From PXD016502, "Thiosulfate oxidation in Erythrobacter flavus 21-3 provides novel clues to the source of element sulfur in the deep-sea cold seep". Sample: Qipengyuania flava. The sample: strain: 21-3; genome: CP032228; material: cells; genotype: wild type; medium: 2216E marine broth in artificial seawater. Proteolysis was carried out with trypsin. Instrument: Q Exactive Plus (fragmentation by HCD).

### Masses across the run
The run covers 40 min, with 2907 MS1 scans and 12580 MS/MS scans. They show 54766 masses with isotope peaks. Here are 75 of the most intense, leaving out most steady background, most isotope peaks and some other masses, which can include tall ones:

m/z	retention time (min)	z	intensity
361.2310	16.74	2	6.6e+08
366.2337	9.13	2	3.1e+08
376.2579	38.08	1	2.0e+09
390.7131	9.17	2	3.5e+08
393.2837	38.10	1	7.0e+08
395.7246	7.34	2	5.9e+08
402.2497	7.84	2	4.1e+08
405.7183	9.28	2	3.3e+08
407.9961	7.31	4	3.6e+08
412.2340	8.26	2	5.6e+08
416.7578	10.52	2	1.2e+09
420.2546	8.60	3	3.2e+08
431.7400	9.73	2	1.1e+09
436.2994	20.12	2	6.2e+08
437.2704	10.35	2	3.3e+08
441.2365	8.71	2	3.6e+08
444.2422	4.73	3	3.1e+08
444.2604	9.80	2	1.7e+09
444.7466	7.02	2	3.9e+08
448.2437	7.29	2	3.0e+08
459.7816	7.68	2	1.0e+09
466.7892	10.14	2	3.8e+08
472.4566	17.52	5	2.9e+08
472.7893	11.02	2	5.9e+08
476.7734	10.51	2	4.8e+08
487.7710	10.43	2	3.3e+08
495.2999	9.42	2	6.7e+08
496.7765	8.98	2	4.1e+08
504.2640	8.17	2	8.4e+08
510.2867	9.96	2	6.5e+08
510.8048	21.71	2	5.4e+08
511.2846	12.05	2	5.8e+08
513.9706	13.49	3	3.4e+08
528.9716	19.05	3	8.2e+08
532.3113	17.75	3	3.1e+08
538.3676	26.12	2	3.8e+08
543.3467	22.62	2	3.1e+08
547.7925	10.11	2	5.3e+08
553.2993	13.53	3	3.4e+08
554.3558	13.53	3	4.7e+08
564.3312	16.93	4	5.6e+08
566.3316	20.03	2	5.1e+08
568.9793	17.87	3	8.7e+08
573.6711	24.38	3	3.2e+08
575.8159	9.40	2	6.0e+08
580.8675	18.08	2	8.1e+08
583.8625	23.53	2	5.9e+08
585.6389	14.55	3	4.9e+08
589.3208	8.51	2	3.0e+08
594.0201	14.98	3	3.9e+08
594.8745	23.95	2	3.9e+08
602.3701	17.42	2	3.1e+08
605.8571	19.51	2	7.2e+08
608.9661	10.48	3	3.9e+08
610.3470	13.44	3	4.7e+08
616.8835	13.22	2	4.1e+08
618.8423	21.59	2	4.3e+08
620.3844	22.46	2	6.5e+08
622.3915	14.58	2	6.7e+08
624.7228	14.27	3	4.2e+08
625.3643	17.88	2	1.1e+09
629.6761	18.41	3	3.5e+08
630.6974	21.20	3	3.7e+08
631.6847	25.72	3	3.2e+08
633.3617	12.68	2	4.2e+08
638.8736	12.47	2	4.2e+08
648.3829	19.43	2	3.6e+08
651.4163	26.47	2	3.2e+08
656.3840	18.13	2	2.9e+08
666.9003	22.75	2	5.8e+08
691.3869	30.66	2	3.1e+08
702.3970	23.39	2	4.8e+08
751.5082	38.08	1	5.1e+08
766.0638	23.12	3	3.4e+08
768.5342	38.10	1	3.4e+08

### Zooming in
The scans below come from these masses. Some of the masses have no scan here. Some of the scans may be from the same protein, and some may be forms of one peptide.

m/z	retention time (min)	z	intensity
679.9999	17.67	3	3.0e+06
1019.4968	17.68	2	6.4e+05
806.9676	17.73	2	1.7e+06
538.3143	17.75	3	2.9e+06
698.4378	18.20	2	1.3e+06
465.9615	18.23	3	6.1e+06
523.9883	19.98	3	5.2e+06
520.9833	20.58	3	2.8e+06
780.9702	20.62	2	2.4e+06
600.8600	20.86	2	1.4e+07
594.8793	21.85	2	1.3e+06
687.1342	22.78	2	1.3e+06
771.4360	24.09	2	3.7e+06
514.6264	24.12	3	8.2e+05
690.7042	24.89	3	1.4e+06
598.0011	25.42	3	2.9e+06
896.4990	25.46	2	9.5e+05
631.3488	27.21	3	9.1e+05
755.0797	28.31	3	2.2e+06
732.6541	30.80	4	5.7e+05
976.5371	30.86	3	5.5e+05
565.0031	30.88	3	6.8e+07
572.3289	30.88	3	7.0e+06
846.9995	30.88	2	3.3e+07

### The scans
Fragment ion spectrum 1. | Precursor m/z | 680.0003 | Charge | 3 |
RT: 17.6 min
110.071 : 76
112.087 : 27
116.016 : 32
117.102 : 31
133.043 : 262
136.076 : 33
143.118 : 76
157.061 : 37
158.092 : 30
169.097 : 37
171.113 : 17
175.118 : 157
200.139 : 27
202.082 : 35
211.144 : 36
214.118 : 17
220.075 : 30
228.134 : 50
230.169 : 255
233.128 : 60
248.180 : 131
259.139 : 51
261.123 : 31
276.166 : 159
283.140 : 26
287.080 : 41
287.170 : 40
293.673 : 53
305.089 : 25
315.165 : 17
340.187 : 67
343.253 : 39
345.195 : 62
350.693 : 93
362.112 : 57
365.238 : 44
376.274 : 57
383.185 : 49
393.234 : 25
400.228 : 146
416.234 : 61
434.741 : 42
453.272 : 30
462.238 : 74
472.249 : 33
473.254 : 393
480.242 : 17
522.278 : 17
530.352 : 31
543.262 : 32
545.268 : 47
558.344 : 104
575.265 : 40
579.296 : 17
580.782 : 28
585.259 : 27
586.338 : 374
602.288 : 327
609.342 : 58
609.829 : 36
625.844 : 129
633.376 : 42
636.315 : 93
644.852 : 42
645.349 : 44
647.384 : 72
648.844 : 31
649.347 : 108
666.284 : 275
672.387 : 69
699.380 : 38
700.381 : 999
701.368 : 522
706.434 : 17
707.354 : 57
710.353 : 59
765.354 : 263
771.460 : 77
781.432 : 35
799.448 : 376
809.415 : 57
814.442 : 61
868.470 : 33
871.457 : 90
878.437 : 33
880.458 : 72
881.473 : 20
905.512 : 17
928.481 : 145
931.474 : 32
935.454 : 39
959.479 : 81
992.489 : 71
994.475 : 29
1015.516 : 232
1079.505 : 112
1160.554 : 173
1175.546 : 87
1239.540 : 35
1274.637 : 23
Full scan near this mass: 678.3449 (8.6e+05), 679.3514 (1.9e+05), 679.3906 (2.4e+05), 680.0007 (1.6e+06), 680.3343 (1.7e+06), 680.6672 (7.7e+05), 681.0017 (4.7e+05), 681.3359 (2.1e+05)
Marked peaks:
imm R-NH3: 112.087
imm C(cam): 133.043
internal GI-CO: 143.118
y1-NH3: 158.092
internal GI: 171.113
y1: 175.118
internal IN-CO: 200.139
internal SGG: 202.082
internal NV: 214.118
internal IN: 228.134
cleaved tag: 230.169
y2-NH3: 259.139
y2: 276.166
internal C[+57.0215]SG-H2O: 287.080
internal C[+57.0215]SG: 305.089
internal SGGI: 315.165
b1: 345.195
internal C[+57.0215]SGG: 362.112
y7++: 383.185
b2: 416.234
b3: 473.254
y5-CH4SO: 545.268
a4: 558.344
b4: 586.338
y6-CH4SO: 602.288
y6: 666.284
a5: 672.387
b5: 700.381
y7: 765.354
b6-H2O: 781.432
b6: 799.448
y8-CH4SO: 814.442
y9-CH4SO: 871.457
y8: 878.437
y10-CH4SO: 928.481
y9: 935.454
b7: 959.479
y10: 992.489
y11-CH4SO: 1015.516
y11: 1079.505
b10: 1160.554
y12-CH4SO: 1175.546
y12: 1239.540
Best match: [+229.1629]-DAGINVC[+57.0215]SGGIVGM[+15.9949]GETR
P(correct): 0.99
Protein: Biotin synthase (bioB, A0A3T1CI39, Qipengyuania flava)

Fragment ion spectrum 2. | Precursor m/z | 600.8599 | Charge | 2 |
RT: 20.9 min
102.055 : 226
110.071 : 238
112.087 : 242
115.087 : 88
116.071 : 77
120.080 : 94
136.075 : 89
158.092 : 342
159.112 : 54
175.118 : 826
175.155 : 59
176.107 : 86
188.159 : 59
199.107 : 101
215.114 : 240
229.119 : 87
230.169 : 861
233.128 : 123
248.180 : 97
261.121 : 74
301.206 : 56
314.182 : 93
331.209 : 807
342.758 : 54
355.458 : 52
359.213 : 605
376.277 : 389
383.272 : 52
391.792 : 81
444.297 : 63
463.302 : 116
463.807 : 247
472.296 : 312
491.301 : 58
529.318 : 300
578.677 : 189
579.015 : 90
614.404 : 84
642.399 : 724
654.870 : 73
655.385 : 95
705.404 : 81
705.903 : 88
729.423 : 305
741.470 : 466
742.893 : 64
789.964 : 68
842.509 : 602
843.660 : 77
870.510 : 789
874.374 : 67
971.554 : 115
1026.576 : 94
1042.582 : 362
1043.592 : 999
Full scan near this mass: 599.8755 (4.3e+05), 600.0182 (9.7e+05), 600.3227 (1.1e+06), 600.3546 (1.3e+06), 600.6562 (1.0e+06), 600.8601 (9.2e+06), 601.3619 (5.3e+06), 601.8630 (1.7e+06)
Marked peaks:
imm E: 102.055
imm R-NH3: 112.087
y1-NH3: 158.092
y1: 175.118
y2-NH3: 215.114
internal VE: 229.119
cleaved tag: 230.169
y3-NH3: 314.182
y3: 331.209
b1: 359.213
a2: 444.297
b2: 472.296
b3: 529.318
a4: 614.404
b4: 642.399
y7: 729.423
b5: 741.470
y8: 842.509
b6: 870.510
Best match: [+229.1629]-ELGLVEVGR
P(correct): 0.99
Protein: Acetolactate synthase small subunit (ilvH, A0A222EVH3, Qipengyuania flava)

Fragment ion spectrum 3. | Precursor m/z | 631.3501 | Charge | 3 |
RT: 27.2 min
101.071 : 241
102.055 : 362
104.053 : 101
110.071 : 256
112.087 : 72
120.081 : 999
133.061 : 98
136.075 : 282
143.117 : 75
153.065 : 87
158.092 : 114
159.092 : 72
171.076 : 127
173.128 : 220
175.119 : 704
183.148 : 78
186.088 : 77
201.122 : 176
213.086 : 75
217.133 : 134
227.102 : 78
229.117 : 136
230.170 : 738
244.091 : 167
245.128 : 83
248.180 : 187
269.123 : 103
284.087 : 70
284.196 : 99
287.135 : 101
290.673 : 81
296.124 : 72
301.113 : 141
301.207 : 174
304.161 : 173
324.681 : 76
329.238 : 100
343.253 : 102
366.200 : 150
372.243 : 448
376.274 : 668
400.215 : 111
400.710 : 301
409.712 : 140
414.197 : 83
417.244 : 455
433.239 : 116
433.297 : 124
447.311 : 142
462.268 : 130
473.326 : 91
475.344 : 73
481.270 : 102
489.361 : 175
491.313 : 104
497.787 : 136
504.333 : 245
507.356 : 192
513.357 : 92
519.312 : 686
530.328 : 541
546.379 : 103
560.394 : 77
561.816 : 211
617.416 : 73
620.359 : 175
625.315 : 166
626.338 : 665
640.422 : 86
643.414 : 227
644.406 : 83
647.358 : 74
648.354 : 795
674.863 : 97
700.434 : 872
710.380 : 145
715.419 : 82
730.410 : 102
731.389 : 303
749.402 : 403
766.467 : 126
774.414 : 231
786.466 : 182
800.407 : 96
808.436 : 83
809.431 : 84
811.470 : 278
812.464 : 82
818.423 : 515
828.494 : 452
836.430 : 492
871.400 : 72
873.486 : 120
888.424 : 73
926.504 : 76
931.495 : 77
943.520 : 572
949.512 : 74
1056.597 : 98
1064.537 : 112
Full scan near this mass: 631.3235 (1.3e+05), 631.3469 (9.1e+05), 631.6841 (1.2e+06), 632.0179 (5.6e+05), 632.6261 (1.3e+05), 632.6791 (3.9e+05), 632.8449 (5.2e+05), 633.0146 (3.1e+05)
Marked peaks:
imm Q: 101.071
imm E: 102.055
imm R-NH3: 112.087
imm F: 120.081
y1-NH3: 158.092
internal SL-CO: 173.128
y1: 175.119
internal QG: 186.088
internal SL: 201.122
internal LD: 229.117
cleaved tag: 230.170
internal DQ: 244.091
internal GLI: 284.196
y2-NH3: 287.135
internal DQG: 301.113
b1: 301.207
y2: 304.161
b2: 372.243
y3-NH3: 400.215
internal LDQG: 414.197
y3: 417.244
a3: 491.313
b3: 519.312
y4: 530.328
a4: 620.359
y5: 643.414
b4: 648.354
y6: 700.434
b5-H2O: 731.389
b5: 749.402
a6: 808.436
y7-NH3: 811.470
b6-H2O: 818.423
y7: 828.494
b6: 836.430
y8: 943.520
b7: 949.512
y9: 1056.597
b8: 1064.537
Best match: [+229.1629]-AAFETSLDQGLIIER
P(correct): 0.99
Protein: enoyl-CoA hydratase (D0Y83_05970, A0A3T1CGH2, Qipengyuania flava)

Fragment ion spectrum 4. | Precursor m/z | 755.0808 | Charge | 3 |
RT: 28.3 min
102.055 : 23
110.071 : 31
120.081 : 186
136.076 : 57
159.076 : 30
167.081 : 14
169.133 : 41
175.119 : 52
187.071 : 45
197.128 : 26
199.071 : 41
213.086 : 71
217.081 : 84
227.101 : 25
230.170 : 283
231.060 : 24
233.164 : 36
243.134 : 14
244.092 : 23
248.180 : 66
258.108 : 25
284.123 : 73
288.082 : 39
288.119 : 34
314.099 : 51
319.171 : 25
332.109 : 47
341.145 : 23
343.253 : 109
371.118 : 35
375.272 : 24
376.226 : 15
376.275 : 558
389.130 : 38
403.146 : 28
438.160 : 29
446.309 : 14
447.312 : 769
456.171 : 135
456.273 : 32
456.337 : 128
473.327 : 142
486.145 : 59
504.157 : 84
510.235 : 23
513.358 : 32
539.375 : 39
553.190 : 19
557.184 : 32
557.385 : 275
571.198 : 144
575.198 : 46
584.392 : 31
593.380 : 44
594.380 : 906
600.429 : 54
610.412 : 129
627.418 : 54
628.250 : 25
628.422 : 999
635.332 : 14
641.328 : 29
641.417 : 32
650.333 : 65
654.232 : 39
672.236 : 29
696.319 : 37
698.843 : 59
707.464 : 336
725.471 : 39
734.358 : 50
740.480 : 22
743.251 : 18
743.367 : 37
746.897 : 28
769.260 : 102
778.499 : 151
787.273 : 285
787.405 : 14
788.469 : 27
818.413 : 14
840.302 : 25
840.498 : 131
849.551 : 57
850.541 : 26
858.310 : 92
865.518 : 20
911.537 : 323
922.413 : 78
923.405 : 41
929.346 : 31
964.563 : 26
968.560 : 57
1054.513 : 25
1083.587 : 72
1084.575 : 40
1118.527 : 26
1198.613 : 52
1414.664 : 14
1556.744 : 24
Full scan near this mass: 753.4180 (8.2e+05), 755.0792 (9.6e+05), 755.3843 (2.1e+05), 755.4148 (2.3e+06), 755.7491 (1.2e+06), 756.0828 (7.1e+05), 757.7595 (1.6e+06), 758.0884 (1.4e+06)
Marked peaks:
imm F: 120.081
internal N[+0.9840]A-CO: 159.076
internal N[+0.9840]A: 187.071
internal DT-H2O: 199.071
internal PN[+0.9840]: 213.086
internal DT: 217.081
cleaved tag: 230.170
internal DD: 231.060
internal N[+0.9840]AG: 244.092
internal DAA: 258.108
internal APN[+0.9840]: 284.123
internal GDD: 288.082
internal TDA: 288.119
internal DDT-H2O: 314.099
internal DDT: 332.109
internal PN[+0.9840]AG: 341.145
b1: 343.253
y1: 376.275
internal GDDT: 389.130
internal DTDA: 403.146
y2: 447.312
internal PN[+0.9840]AGD: 456.171
b2: 456.337
b3-H2O: 539.375
b3: 557.385
internal PN[+0.9840]AGDD: 571.198
y3: 594.380
a4: 600.429
b4-H2O: 610.412
b4: 628.422
y4: 707.464
b5: 725.471
y5: 778.499
b6: 840.498
b7: 911.537
y7: 964.563
b8: 968.560
b9: 1083.587
b10: 1198.613
Best match: [+229.1629]-LLTAPN[+0.9840]AGDDTDAALFAK[+229.1629]
P(correct): 0.99
Protein: Biotin synthase (bioB, A0A3T1CI39, Qipengyuania flava)

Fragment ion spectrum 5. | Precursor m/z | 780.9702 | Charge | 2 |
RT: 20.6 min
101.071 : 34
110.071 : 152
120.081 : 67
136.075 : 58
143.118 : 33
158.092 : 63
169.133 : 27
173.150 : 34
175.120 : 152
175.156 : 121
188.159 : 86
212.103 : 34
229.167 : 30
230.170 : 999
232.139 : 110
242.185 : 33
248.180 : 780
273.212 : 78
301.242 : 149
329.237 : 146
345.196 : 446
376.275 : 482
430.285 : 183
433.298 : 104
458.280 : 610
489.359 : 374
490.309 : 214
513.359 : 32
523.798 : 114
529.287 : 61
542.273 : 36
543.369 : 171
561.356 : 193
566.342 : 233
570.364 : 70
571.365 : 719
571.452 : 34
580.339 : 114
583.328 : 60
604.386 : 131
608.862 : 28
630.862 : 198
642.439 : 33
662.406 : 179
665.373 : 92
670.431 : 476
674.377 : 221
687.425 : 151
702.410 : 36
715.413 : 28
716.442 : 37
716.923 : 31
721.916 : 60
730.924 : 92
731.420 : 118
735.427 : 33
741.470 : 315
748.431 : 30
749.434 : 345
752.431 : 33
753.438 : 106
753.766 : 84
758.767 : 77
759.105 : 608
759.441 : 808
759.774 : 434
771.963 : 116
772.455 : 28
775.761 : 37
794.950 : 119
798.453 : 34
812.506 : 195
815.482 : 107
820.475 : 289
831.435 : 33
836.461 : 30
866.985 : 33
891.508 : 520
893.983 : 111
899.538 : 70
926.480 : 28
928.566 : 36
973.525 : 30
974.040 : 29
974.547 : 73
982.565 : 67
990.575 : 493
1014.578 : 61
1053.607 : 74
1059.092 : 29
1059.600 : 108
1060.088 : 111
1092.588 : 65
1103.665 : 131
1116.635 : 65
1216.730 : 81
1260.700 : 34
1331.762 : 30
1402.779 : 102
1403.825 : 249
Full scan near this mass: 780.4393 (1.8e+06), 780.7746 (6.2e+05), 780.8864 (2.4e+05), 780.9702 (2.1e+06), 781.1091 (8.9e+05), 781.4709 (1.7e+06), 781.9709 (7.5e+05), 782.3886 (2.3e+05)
Marked peaks:
cleaved tag: 230.170
b1: 345.196
y1: 376.275
a2: 430.285
y2: 433.298
b2: 458.280
a3: 543.369
y4: 561.356
b3: 571.365
a4: 642.439
y5: 662.406
b4: 670.431
y6-H2O: 731.420
b5: 741.470
y6: 749.434
precursor-H2O++: 771.963
precursor-NH3++: 772.455
b6: 812.506
y7: 820.475
y8: 891.508
b7: 899.538
y9: 990.575
b9-H2O: 1053.607
y10: 1103.665
Best match: [+229.1629]-DLIVAASTAGGK[+229.1629]
P(correct): 0.99
Protein: ATP-dependent helicase (D0Y83_03650, A0A5P6N8X3, Qipengyuania flava)

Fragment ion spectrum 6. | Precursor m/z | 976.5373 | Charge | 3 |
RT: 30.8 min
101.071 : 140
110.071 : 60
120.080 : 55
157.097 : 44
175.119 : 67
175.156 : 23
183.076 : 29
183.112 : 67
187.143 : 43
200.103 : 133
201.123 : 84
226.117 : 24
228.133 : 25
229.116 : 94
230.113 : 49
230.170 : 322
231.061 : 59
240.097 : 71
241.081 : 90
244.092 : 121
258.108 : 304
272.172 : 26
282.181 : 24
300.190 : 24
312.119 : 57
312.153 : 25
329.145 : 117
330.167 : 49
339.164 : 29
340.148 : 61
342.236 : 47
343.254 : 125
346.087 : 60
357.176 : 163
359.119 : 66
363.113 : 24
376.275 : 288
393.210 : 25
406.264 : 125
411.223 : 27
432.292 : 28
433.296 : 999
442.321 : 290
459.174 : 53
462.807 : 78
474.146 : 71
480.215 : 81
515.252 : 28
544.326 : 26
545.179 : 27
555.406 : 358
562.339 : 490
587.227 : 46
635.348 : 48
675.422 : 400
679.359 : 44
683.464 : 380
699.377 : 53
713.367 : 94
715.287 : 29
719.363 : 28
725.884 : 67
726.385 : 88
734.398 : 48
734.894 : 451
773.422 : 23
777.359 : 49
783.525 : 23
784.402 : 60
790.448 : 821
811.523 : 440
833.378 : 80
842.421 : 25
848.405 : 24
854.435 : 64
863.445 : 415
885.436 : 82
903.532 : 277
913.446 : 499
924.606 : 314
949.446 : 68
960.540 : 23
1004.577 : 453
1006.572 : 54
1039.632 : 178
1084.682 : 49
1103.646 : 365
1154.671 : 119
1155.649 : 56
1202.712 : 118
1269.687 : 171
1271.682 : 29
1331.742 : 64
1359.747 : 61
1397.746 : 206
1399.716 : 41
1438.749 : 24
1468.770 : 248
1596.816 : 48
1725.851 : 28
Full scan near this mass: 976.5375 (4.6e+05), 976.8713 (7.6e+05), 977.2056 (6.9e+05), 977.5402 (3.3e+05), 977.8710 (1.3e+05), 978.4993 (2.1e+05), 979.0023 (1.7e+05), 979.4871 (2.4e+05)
Marked peaks:
imm Q: 101.071
internal VT-H2O: 183.112
internal QA: 200.103
internal VT: 201.123
internal LD: 229.116
internal QE-CO: 230.113
cleaved tag: 230.170
internal DD: 231.061
internal QE-H2O: 240.097
internal DQ: 244.092
internal QE: 258.108
internal VVT-H2O: 282.181
internal VVT: 300.190
internal TID-H2O: 312.153
internal AQE: 329.145
internal TID: 330.167
b1: 343.254
internal DDD: 346.087
internal QLD: 357.176
internal DDQ: 359.119
y1: 376.275
y2: 433.296
b2: 442.321
internal LDDD: 459.174
internal DDDQ: 474.146
y3-H2O: 544.326
b3: 555.406
y3: 562.339
y4: 675.422
b4: 683.464
y5-NH3: 773.422
a5: 783.525
y5: 790.448
b5: 811.523
y6: 903.532
b6: 924.606
y7: 1004.577
b7: 1039.632
y8: 1103.646
y9: 1202.712
b9: 1269.687
b10: 1397.746
b11: 1468.770
Best match: [+229.1629]-LVLQQLDDDQAQEVVTIDLEGK[+229.1629]
P(correct): 0.99
Protein: Ribosomal silencing factor RsfS (rsfS, A0A222ER59, Qipengyuania flava)

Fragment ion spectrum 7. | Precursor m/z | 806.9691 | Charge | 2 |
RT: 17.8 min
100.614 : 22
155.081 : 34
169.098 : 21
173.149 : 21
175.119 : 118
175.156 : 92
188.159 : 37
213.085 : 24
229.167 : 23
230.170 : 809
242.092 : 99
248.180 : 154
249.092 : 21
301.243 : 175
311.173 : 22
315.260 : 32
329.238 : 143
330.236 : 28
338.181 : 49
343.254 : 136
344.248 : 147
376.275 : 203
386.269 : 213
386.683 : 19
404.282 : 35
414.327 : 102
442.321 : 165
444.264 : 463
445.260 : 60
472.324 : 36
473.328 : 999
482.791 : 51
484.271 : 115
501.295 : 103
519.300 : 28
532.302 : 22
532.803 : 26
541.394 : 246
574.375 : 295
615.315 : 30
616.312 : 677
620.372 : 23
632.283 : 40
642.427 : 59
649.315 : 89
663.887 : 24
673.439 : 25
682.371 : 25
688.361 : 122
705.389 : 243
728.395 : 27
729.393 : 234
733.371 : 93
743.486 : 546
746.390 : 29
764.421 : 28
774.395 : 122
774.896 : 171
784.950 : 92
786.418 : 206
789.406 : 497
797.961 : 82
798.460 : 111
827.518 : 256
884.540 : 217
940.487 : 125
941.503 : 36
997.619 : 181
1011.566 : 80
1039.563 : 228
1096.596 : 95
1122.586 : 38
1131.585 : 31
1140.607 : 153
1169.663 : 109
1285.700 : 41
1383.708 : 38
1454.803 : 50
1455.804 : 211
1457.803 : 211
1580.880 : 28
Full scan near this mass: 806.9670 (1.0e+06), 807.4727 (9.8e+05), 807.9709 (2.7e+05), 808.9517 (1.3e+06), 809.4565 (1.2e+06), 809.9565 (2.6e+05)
Marked peaks:
internal GP: 155.081
cleaved tag: 230.170
a1: 301.243
internal GPGV: 311.173
b1: 329.238
y1: 376.275
b2: 444.264
y2: 473.328
y3: 574.375
b4: 616.312
y4: 673.439
b5: 729.393
b6: 786.418
precursor-H2O++: 797.961
precursor-NH3++: 798.460
y6: 827.518
y7: 884.540
b8: 940.487
y8: 997.619
a9: 1011.566
b9: 1039.563
b10-H2O: 1122.586
b10: 1140.607
y10: 1169.663
Best match: [+229.1629]-VDGDLGPGVTPK[+229.1629]
P(correct): 0.99
Protein: 3-isopropylmalate dehydratase large subunit (leuC, A0A5P6NEA3, Qipengyuania flava)

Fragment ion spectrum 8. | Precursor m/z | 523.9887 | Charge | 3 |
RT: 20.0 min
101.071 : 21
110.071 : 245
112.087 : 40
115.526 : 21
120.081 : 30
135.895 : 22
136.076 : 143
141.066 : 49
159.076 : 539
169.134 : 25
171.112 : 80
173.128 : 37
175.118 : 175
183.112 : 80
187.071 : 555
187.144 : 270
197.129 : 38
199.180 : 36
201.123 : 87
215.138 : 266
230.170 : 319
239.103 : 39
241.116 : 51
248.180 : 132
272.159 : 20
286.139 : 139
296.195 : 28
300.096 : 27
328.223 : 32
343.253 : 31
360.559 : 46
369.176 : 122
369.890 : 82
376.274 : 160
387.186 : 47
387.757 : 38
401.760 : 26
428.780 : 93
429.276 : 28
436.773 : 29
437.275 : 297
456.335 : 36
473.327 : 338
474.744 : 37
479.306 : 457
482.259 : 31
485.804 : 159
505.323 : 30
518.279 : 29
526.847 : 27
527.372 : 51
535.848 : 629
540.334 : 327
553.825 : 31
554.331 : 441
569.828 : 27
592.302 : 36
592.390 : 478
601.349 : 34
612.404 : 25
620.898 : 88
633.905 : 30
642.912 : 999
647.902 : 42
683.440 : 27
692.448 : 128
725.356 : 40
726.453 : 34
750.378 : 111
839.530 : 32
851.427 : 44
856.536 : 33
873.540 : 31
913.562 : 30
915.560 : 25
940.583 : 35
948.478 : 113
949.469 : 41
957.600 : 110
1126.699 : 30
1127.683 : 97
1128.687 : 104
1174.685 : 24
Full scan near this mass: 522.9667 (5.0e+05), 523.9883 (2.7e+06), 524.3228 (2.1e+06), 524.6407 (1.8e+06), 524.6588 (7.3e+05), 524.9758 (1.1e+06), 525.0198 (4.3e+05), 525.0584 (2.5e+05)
Marked peaks:
imm R-NH3: 112.087
a2: 159.076
internal AV: 171.112
internal VT-CO: 173.128
internal VT-H2O: 183.112
b2: 187.071
internal TL-CO: 187.144
internal TL-H2O: 197.129
internal VT: 201.123
internal TL: 215.138
cleaved tag: 230.170
internal AVT: 272.159
b3: 286.139
internal TLI: 328.223
b4-H2O: 369.176
y1: 376.274
b4: 387.186
y5++: 428.780
y2: 473.327
y6++: 479.306
b5-H2O: 482.259
y7-H2O++: 526.847
y7++: 535.848
y8++: 592.390
y3-NH3: 612.404
y9-H2O++: 633.905
y9++: 642.912
y10-H2O++: 683.440
y10++: 692.448
y4-NH3: 726.453
y5-NH3: 839.530
y6-NH3: 940.583
y6: 957.600
Best match: DAVTLITLNRPK[+229.1629]
P(correct): 0.99
Protein: enoyl-CoA hydratase (D0Y83_05970, A0A3T1CGH2, Qipengyuania flava)

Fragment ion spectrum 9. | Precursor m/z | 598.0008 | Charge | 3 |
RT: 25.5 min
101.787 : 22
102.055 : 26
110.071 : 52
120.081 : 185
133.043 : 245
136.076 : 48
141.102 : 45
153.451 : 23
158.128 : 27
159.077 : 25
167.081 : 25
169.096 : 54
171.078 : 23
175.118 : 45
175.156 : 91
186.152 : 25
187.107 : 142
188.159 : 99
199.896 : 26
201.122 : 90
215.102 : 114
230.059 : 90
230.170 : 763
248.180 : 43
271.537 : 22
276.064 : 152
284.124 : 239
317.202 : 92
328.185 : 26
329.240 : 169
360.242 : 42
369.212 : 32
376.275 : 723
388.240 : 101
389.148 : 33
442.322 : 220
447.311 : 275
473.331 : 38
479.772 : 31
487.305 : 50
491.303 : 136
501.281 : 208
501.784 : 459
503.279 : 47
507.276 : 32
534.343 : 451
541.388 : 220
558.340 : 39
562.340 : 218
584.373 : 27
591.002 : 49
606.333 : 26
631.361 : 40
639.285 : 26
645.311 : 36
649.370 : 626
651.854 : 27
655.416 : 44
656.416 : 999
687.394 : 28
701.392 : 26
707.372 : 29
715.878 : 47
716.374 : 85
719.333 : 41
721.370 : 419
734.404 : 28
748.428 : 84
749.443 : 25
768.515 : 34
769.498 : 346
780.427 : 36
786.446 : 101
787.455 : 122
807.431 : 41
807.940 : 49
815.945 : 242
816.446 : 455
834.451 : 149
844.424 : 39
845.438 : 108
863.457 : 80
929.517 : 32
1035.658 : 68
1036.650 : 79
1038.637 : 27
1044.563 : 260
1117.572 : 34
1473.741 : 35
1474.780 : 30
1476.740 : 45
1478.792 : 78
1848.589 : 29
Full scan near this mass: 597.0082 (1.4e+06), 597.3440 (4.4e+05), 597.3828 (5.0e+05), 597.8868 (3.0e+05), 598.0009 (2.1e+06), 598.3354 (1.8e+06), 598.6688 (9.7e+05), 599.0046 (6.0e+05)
Marked peaks:
imm C(cam): 133.043
cleaved tag: 230.170
internal IVD: 328.185
b1: 329.240
y1: 376.275
internal DLC[+57.0215]: 389.148
b2: 442.322
y2: 447.311
y3: 534.343
b3: 541.388
y4-H2O: 631.361
y4: 649.370
b4: 656.416
b5: 769.498
y6: 863.457
b7: 1044.563
Best match: [+229.1629]-VIVDLC[+57.0215]DVDSAK[+229.1629]
P(correct): 0.99
Protein: Glycosyl transferase (EKJ_18500, A0A3T1CJA8, Qipengyuania flava)

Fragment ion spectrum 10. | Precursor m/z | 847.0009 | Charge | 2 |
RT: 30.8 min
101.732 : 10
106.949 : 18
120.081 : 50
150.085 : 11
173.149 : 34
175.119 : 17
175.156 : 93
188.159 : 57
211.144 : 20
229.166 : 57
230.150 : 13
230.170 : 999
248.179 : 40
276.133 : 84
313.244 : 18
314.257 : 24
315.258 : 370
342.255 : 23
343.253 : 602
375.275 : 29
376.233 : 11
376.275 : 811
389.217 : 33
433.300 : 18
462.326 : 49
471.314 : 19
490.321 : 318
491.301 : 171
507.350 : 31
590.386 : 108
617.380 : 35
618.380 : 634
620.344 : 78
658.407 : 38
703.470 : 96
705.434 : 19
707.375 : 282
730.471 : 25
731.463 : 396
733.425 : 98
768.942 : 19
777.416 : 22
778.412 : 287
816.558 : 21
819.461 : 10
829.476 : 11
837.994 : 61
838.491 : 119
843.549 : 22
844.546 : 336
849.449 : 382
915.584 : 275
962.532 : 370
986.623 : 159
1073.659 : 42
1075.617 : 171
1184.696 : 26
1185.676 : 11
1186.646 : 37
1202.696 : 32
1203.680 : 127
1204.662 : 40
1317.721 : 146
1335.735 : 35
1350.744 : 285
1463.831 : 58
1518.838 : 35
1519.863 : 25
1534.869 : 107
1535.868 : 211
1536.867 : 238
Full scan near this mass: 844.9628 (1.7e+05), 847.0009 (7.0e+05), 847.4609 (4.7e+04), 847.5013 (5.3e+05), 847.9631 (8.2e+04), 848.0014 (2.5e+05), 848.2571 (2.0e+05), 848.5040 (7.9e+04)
Marked peaks:
imm F: 120.081
cleaved tag: 230.170
internal FQ: 276.133
a1: 315.258
b1: 343.253
y1: 376.275
internal FQI: 389.217
a2: 462.326
b2: 490.321
y2: 491.301
a3: 590.386
b3: 618.380
y3: 620.344
a4: 703.470
y4: 707.375
b4: 731.463
y5: 778.412
a5: 816.558
precursor-H2O++: 837.994
precursor-NH3++: 838.491
b5: 844.546
y6: 849.449
b6: 915.584
y7: 962.532
b7: 986.623
b8: 1073.659
y8: 1075.617
b9-NH3: 1185.676
y9-NH3: 1186.646
b9: 1202.696
y9: 1203.680
b10: 1317.721
y10: 1350.744
Best match: [+229.1629]-IFQILAASEDK[+229.1629]
P(correct): 0.99
Protein: enoyl-CoA hydratase (D0Y83_05970, A0A3T1CGH2, Qipengyuania flava)

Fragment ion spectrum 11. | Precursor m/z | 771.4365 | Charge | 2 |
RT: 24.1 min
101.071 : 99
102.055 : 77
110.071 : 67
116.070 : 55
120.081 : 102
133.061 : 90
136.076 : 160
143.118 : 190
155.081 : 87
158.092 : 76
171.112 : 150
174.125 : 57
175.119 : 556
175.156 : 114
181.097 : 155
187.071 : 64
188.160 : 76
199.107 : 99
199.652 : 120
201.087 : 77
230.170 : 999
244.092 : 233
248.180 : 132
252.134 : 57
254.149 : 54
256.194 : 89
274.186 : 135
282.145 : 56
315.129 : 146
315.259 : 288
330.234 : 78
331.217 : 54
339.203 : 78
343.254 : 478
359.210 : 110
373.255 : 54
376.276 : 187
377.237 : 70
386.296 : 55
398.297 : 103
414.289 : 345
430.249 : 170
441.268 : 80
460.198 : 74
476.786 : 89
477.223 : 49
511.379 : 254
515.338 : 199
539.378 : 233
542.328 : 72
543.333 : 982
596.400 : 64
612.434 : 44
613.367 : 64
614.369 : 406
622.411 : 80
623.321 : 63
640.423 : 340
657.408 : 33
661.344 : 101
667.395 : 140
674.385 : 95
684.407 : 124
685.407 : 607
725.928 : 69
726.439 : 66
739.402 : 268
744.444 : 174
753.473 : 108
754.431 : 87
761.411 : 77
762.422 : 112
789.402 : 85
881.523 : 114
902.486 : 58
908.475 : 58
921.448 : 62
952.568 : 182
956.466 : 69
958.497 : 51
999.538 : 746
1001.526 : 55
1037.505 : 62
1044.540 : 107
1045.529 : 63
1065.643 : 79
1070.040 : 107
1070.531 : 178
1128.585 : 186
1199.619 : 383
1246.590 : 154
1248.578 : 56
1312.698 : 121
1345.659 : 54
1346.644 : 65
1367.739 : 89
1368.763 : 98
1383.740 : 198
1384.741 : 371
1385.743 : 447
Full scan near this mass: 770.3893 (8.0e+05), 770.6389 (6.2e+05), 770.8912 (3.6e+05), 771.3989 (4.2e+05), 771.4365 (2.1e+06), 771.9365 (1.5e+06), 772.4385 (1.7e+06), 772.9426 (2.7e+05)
Marked peaks:
imm Q: 101.071
imm E: 102.055
y1-NH3: 158.092
y1: 175.119
cleaved tag: 230.170
a1: 315.259
internal PLQ: 339.203
b1: 343.254
a2: 386.296
b2: 414.289
y4-NH3: 460.198
y4: 477.223
a3: 515.338
b3: 543.333
y6: 661.344
b5: 753.473
y7: 789.402
b6: 881.523
y8: 902.486
b7: 952.568
y9: 999.538
b8: 1065.643
y10: 1128.585
y11: 1199.619
Best match: [+229.1629]-LAEPLQAIC[+57.0215]AAR
P(correct): 0.99
Protein: Thiamine-phosphate synthase (thiE, A0A5P6NBW4, Qipengyuania flava)

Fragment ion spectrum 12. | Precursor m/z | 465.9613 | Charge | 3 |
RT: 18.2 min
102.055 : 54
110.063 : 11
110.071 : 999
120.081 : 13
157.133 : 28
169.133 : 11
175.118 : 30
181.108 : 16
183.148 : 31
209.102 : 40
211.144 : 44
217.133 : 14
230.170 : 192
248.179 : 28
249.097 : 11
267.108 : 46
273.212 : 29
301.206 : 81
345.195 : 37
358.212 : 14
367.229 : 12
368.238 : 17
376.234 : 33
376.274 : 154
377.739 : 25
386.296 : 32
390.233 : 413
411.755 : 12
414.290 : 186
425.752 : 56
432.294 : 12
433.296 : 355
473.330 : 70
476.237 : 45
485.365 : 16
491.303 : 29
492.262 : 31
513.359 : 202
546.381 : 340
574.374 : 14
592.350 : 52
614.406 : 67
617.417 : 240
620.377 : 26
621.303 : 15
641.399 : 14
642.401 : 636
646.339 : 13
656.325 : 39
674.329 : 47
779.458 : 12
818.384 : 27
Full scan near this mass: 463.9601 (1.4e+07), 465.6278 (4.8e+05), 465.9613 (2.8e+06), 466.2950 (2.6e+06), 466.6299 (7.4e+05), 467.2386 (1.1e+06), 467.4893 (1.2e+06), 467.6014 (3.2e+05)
Marked peaks:
imm E: 102.055
imm H: 110.071
internal HA-CO: 181.108
internal HA: 209.102
cleaved tag: 230.170
internal EH-H2O: 249.097
internal EH: 267.108
a1: 273.212
b1: 301.206
y1: 376.274
y5++: 377.739
a2: 386.296
b5++: 390.233
b2: 414.290
b6++: 425.752
y2: 433.296
a3: 485.365
b3: 513.359
y3: 546.381
a4: 614.406
y4: 617.417
b4: 642.401
b5: 779.458
Best match: [+229.1629]-AIVEHALGK[+229.1629]
P(correct): 0.99
Protein: PSP operon transcriptional activator (EKJ_24240, A0A3T1CKR0, Qipengyuania flava)

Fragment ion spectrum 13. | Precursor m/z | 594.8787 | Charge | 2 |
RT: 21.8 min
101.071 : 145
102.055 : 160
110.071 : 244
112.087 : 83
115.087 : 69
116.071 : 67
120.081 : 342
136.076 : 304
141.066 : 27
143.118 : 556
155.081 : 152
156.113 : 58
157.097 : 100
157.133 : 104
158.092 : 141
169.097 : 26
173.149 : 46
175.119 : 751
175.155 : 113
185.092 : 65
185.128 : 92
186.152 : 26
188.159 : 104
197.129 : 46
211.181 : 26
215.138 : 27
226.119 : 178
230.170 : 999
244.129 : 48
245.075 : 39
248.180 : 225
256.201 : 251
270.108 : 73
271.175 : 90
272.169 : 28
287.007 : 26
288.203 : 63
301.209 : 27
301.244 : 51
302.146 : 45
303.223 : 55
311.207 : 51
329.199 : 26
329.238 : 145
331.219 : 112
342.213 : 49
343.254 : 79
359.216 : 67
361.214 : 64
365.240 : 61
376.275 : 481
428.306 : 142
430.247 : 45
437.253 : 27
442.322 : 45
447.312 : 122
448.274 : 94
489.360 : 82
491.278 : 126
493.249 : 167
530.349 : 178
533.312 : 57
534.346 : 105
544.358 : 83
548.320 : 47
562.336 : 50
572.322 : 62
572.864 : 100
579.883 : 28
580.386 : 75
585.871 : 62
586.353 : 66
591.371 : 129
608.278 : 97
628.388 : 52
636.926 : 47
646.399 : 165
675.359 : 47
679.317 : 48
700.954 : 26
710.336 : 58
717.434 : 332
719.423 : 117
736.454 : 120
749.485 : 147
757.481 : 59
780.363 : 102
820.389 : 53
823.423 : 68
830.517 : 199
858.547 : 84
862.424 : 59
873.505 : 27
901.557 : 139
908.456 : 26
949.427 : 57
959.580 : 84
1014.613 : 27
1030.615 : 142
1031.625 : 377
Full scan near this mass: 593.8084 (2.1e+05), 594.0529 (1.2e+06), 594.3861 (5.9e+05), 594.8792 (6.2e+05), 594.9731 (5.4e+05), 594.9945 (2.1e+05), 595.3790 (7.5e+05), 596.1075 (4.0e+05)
Marked peaks:
imm R-NH3: 112.087
y1-NH3: 158.092
y1: 175.119
cleaved tag: 230.170
y2-NH3: 271.175
y2: 288.203
a1: 303.223
b1: 331.219
y3-NH3: 342.213
b3: 533.312
precursor-H2O++: 585.871
b4-H2O: 628.388
b4: 646.399
b5: 717.434
b6: 830.517
y8: 858.547
b7: 901.557
Best match: [+229.1629]-TTTLALALR
P(correct): 0.99
Protein: ATP-dependent helicase (D0Y83_03650, A0A5P6N8X3, Qipengyuania flava)

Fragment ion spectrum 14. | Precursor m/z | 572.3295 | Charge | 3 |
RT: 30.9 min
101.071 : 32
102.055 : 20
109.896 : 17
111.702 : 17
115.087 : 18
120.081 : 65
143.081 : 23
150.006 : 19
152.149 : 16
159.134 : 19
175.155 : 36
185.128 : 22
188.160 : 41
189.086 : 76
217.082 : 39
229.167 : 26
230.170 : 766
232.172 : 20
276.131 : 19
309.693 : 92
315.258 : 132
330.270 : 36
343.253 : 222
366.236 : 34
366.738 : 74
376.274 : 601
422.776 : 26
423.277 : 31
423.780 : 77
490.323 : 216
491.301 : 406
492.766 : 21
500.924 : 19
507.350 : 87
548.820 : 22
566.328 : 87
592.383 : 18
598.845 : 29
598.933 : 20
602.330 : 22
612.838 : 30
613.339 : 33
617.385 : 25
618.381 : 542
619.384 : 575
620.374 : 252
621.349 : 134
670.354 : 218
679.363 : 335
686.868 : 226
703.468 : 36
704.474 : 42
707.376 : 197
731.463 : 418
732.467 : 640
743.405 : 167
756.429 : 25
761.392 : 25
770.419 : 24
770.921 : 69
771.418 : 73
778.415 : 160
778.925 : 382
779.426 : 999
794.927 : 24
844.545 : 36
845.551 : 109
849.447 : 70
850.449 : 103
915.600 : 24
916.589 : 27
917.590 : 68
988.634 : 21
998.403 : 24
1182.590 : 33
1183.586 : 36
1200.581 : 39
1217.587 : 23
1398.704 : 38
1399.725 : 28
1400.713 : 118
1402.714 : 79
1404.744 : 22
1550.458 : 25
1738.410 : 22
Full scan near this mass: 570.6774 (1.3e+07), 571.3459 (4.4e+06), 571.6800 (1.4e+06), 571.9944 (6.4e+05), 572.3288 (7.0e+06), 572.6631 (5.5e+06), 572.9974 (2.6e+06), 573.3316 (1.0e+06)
Marked peaks: nothing assigned
Best match: no peptide assigned

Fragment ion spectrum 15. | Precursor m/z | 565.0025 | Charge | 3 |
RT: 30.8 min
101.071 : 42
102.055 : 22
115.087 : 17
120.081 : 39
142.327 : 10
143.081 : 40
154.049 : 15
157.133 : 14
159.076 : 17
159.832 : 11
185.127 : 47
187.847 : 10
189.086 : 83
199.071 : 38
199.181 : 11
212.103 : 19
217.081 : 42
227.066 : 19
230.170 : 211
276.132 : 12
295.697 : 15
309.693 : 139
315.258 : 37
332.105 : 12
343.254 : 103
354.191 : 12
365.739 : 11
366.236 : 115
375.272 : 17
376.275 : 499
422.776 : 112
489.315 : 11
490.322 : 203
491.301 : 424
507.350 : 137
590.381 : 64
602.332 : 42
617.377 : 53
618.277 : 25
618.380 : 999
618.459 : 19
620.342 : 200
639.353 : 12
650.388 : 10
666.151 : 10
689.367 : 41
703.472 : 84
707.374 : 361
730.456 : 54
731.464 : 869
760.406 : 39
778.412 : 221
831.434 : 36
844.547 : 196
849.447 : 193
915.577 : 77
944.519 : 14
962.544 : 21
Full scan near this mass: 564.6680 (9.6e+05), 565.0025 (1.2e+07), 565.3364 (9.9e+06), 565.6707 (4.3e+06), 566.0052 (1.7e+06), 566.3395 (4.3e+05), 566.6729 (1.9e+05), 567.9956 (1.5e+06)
Same neutral mass as scan 10, at another charge and at about the same time. Shared peaks include that scan's b5, b6, y1, y2, y3, y4, y5 and y6.
Marked peaks:
imm Q: 101.071
imm E: 102.055
internal AA-CO: 115.087
imm F: 120.081
internal AA: 143.081
internal LA-CO: 157.133
internal AS: 159.076
internal LA: 185.127
internal SE-CO: 189.086
internal SE-H2O: 199.071
internal SE: 217.081
cleaved tag: 230.170
internal FQ: 276.132
a1: 315.258
b1: 343.254
y4++: 354.191
y1: 376.275
b2: 490.322
y2: 491.301
a3: 590.381
y3-H2O: 602.332
b3: 618.380
y3: 620.342
y4-H2O: 689.367
a4: 703.472
y4: 707.374
b4: 731.464
y5-H2O: 760.406
y5: 778.412
y6-H2O: 831.434
b5: 844.547
y6: 849.447
b6: 915.577
y7-H2O: 944.519
Best match: [+229.1629]-IFQILAASEDK[+229.1629]
P(correct): 0.99
Protein: enoyl-CoA hydratase (D0Y83_05970, A0A3T1CGH2, Qipengyuania flava)

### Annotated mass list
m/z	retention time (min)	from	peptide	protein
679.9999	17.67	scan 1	[+229.1629]-DAGINVC[+57.0215]SGGIVGM[+15.9949]GETR	bioB
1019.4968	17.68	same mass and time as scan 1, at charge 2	[+229.1629]-DAGINVC[+57.0215]SGGIVGM[+15.9949]GETR	bioB
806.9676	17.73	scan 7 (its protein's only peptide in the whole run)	[+229.1629]-VDGDLGPGVTPK[+229.1629]	leuC (rests on one peptide)
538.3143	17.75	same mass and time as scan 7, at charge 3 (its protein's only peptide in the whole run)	[+229.1629]-VDGDLGPGVTPK[+229.1629]	leuC (rests on one peptide)
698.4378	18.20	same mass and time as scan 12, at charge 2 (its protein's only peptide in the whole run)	[+229.1629]-AIVEHALGK[+229.1629]	PSP operon transcriptional activator (A0A3T1CKR0) (rests on one peptide)
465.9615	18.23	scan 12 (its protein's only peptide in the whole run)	[+229.1629]-AIVEHALGK[+229.1629]	PSP operon transcriptional activator (A0A3T1CKR0) (rests on one peptide)
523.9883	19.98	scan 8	DAVTLITLNRPK[+229.1629]	enoyl-CoA hydratase (A0A3T1CGH2)
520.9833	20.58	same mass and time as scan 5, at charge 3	[+229.1629]-DLIVAASTAGGK[+229.1629]	ATP-dependent helicase (A0A5P6N8X3)
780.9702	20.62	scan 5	[+229.1629]-DLIVAASTAGGK[+229.1629]	ATP-dependent helicase (A0A5P6N8X3)
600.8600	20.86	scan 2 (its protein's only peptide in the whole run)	[+229.1629]-ELGLVEVGR	ilvH (rests on one peptide)
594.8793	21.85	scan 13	[+229.1629]-TTTLALALR	ATP-dependent helicase (A0A5P6N8X3)
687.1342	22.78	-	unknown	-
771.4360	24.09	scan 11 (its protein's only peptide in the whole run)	[+229.1629]-LAEPLQAIC[+57.0215]AAR	thiE (rests on one peptide)
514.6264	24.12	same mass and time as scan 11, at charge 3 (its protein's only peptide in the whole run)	[+229.1629]-LAEPLQAIC[+57.0215]AAR	thiE (rests on one peptide)
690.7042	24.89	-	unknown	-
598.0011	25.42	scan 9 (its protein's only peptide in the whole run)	[+229.1629]-VIVDLC[+57.0215]DVDSAK[+229.1629]	Glycosyl transferase (A0A3T1CJA8) (rests on one peptide)
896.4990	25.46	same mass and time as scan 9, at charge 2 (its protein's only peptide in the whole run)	[+229.1629]-VIVDLC[+57.0215]DVDSAK[+229.1629]	Glycosyl transferase (A0A3T1CJA8) (rests on one peptide)
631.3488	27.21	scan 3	[+229.1629]-AAFETSLDQGLIIER	enoyl-CoA hydratase (A0A3T1CGH2)
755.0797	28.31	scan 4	[+229.1629]-LLTAPN[+0.9840]AGDDTDAALFAK[+229.1629]	bioB
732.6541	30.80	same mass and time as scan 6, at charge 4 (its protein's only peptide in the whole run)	[+229.1629]-LVLQQLDDDQAQEVVTIDLEGK[+229.1629]	rsfS (rests on one peptide)
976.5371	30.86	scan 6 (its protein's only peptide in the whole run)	[+229.1629]-LVLQQLDDDQAQEVVTIDLEGK[+229.1629]	rsfS (rests on one peptide)
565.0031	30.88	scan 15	[+229.1629]-IFQILAASEDK[+229.1629]	enoyl-CoA hydratase (A0A3T1CGH2)
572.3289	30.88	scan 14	unknown	-
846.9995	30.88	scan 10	[+229.1629]-IFQILAASEDK[+229.1629]	enoyl-CoA hydratase (A0A3T1CGH2)

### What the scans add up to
- Scans 1 and 4: 2 peptides of Biotin synthase (bioB, A0A3T1CI39, Qipengyuania flava). These scans cover residues 183-200 and 297-314 of its 339 residues.
- Scans 3, 8, 10 and 15: 3 peptides of enoyl-CoA hydratase (D0Y83_05970, A0A3T1CGH2, Qipengyuania flava). These scans cover residues 12-23, 216-230 and 232-242 of its 260 residues.
- Scans 5 and 13: 2 peptides of ATP-dependent helicase (D0Y83_03650, A0A5P6N8X3, Qipengyuania flava). These scans cover residues 41-52 and 631-639 of its 724 residues.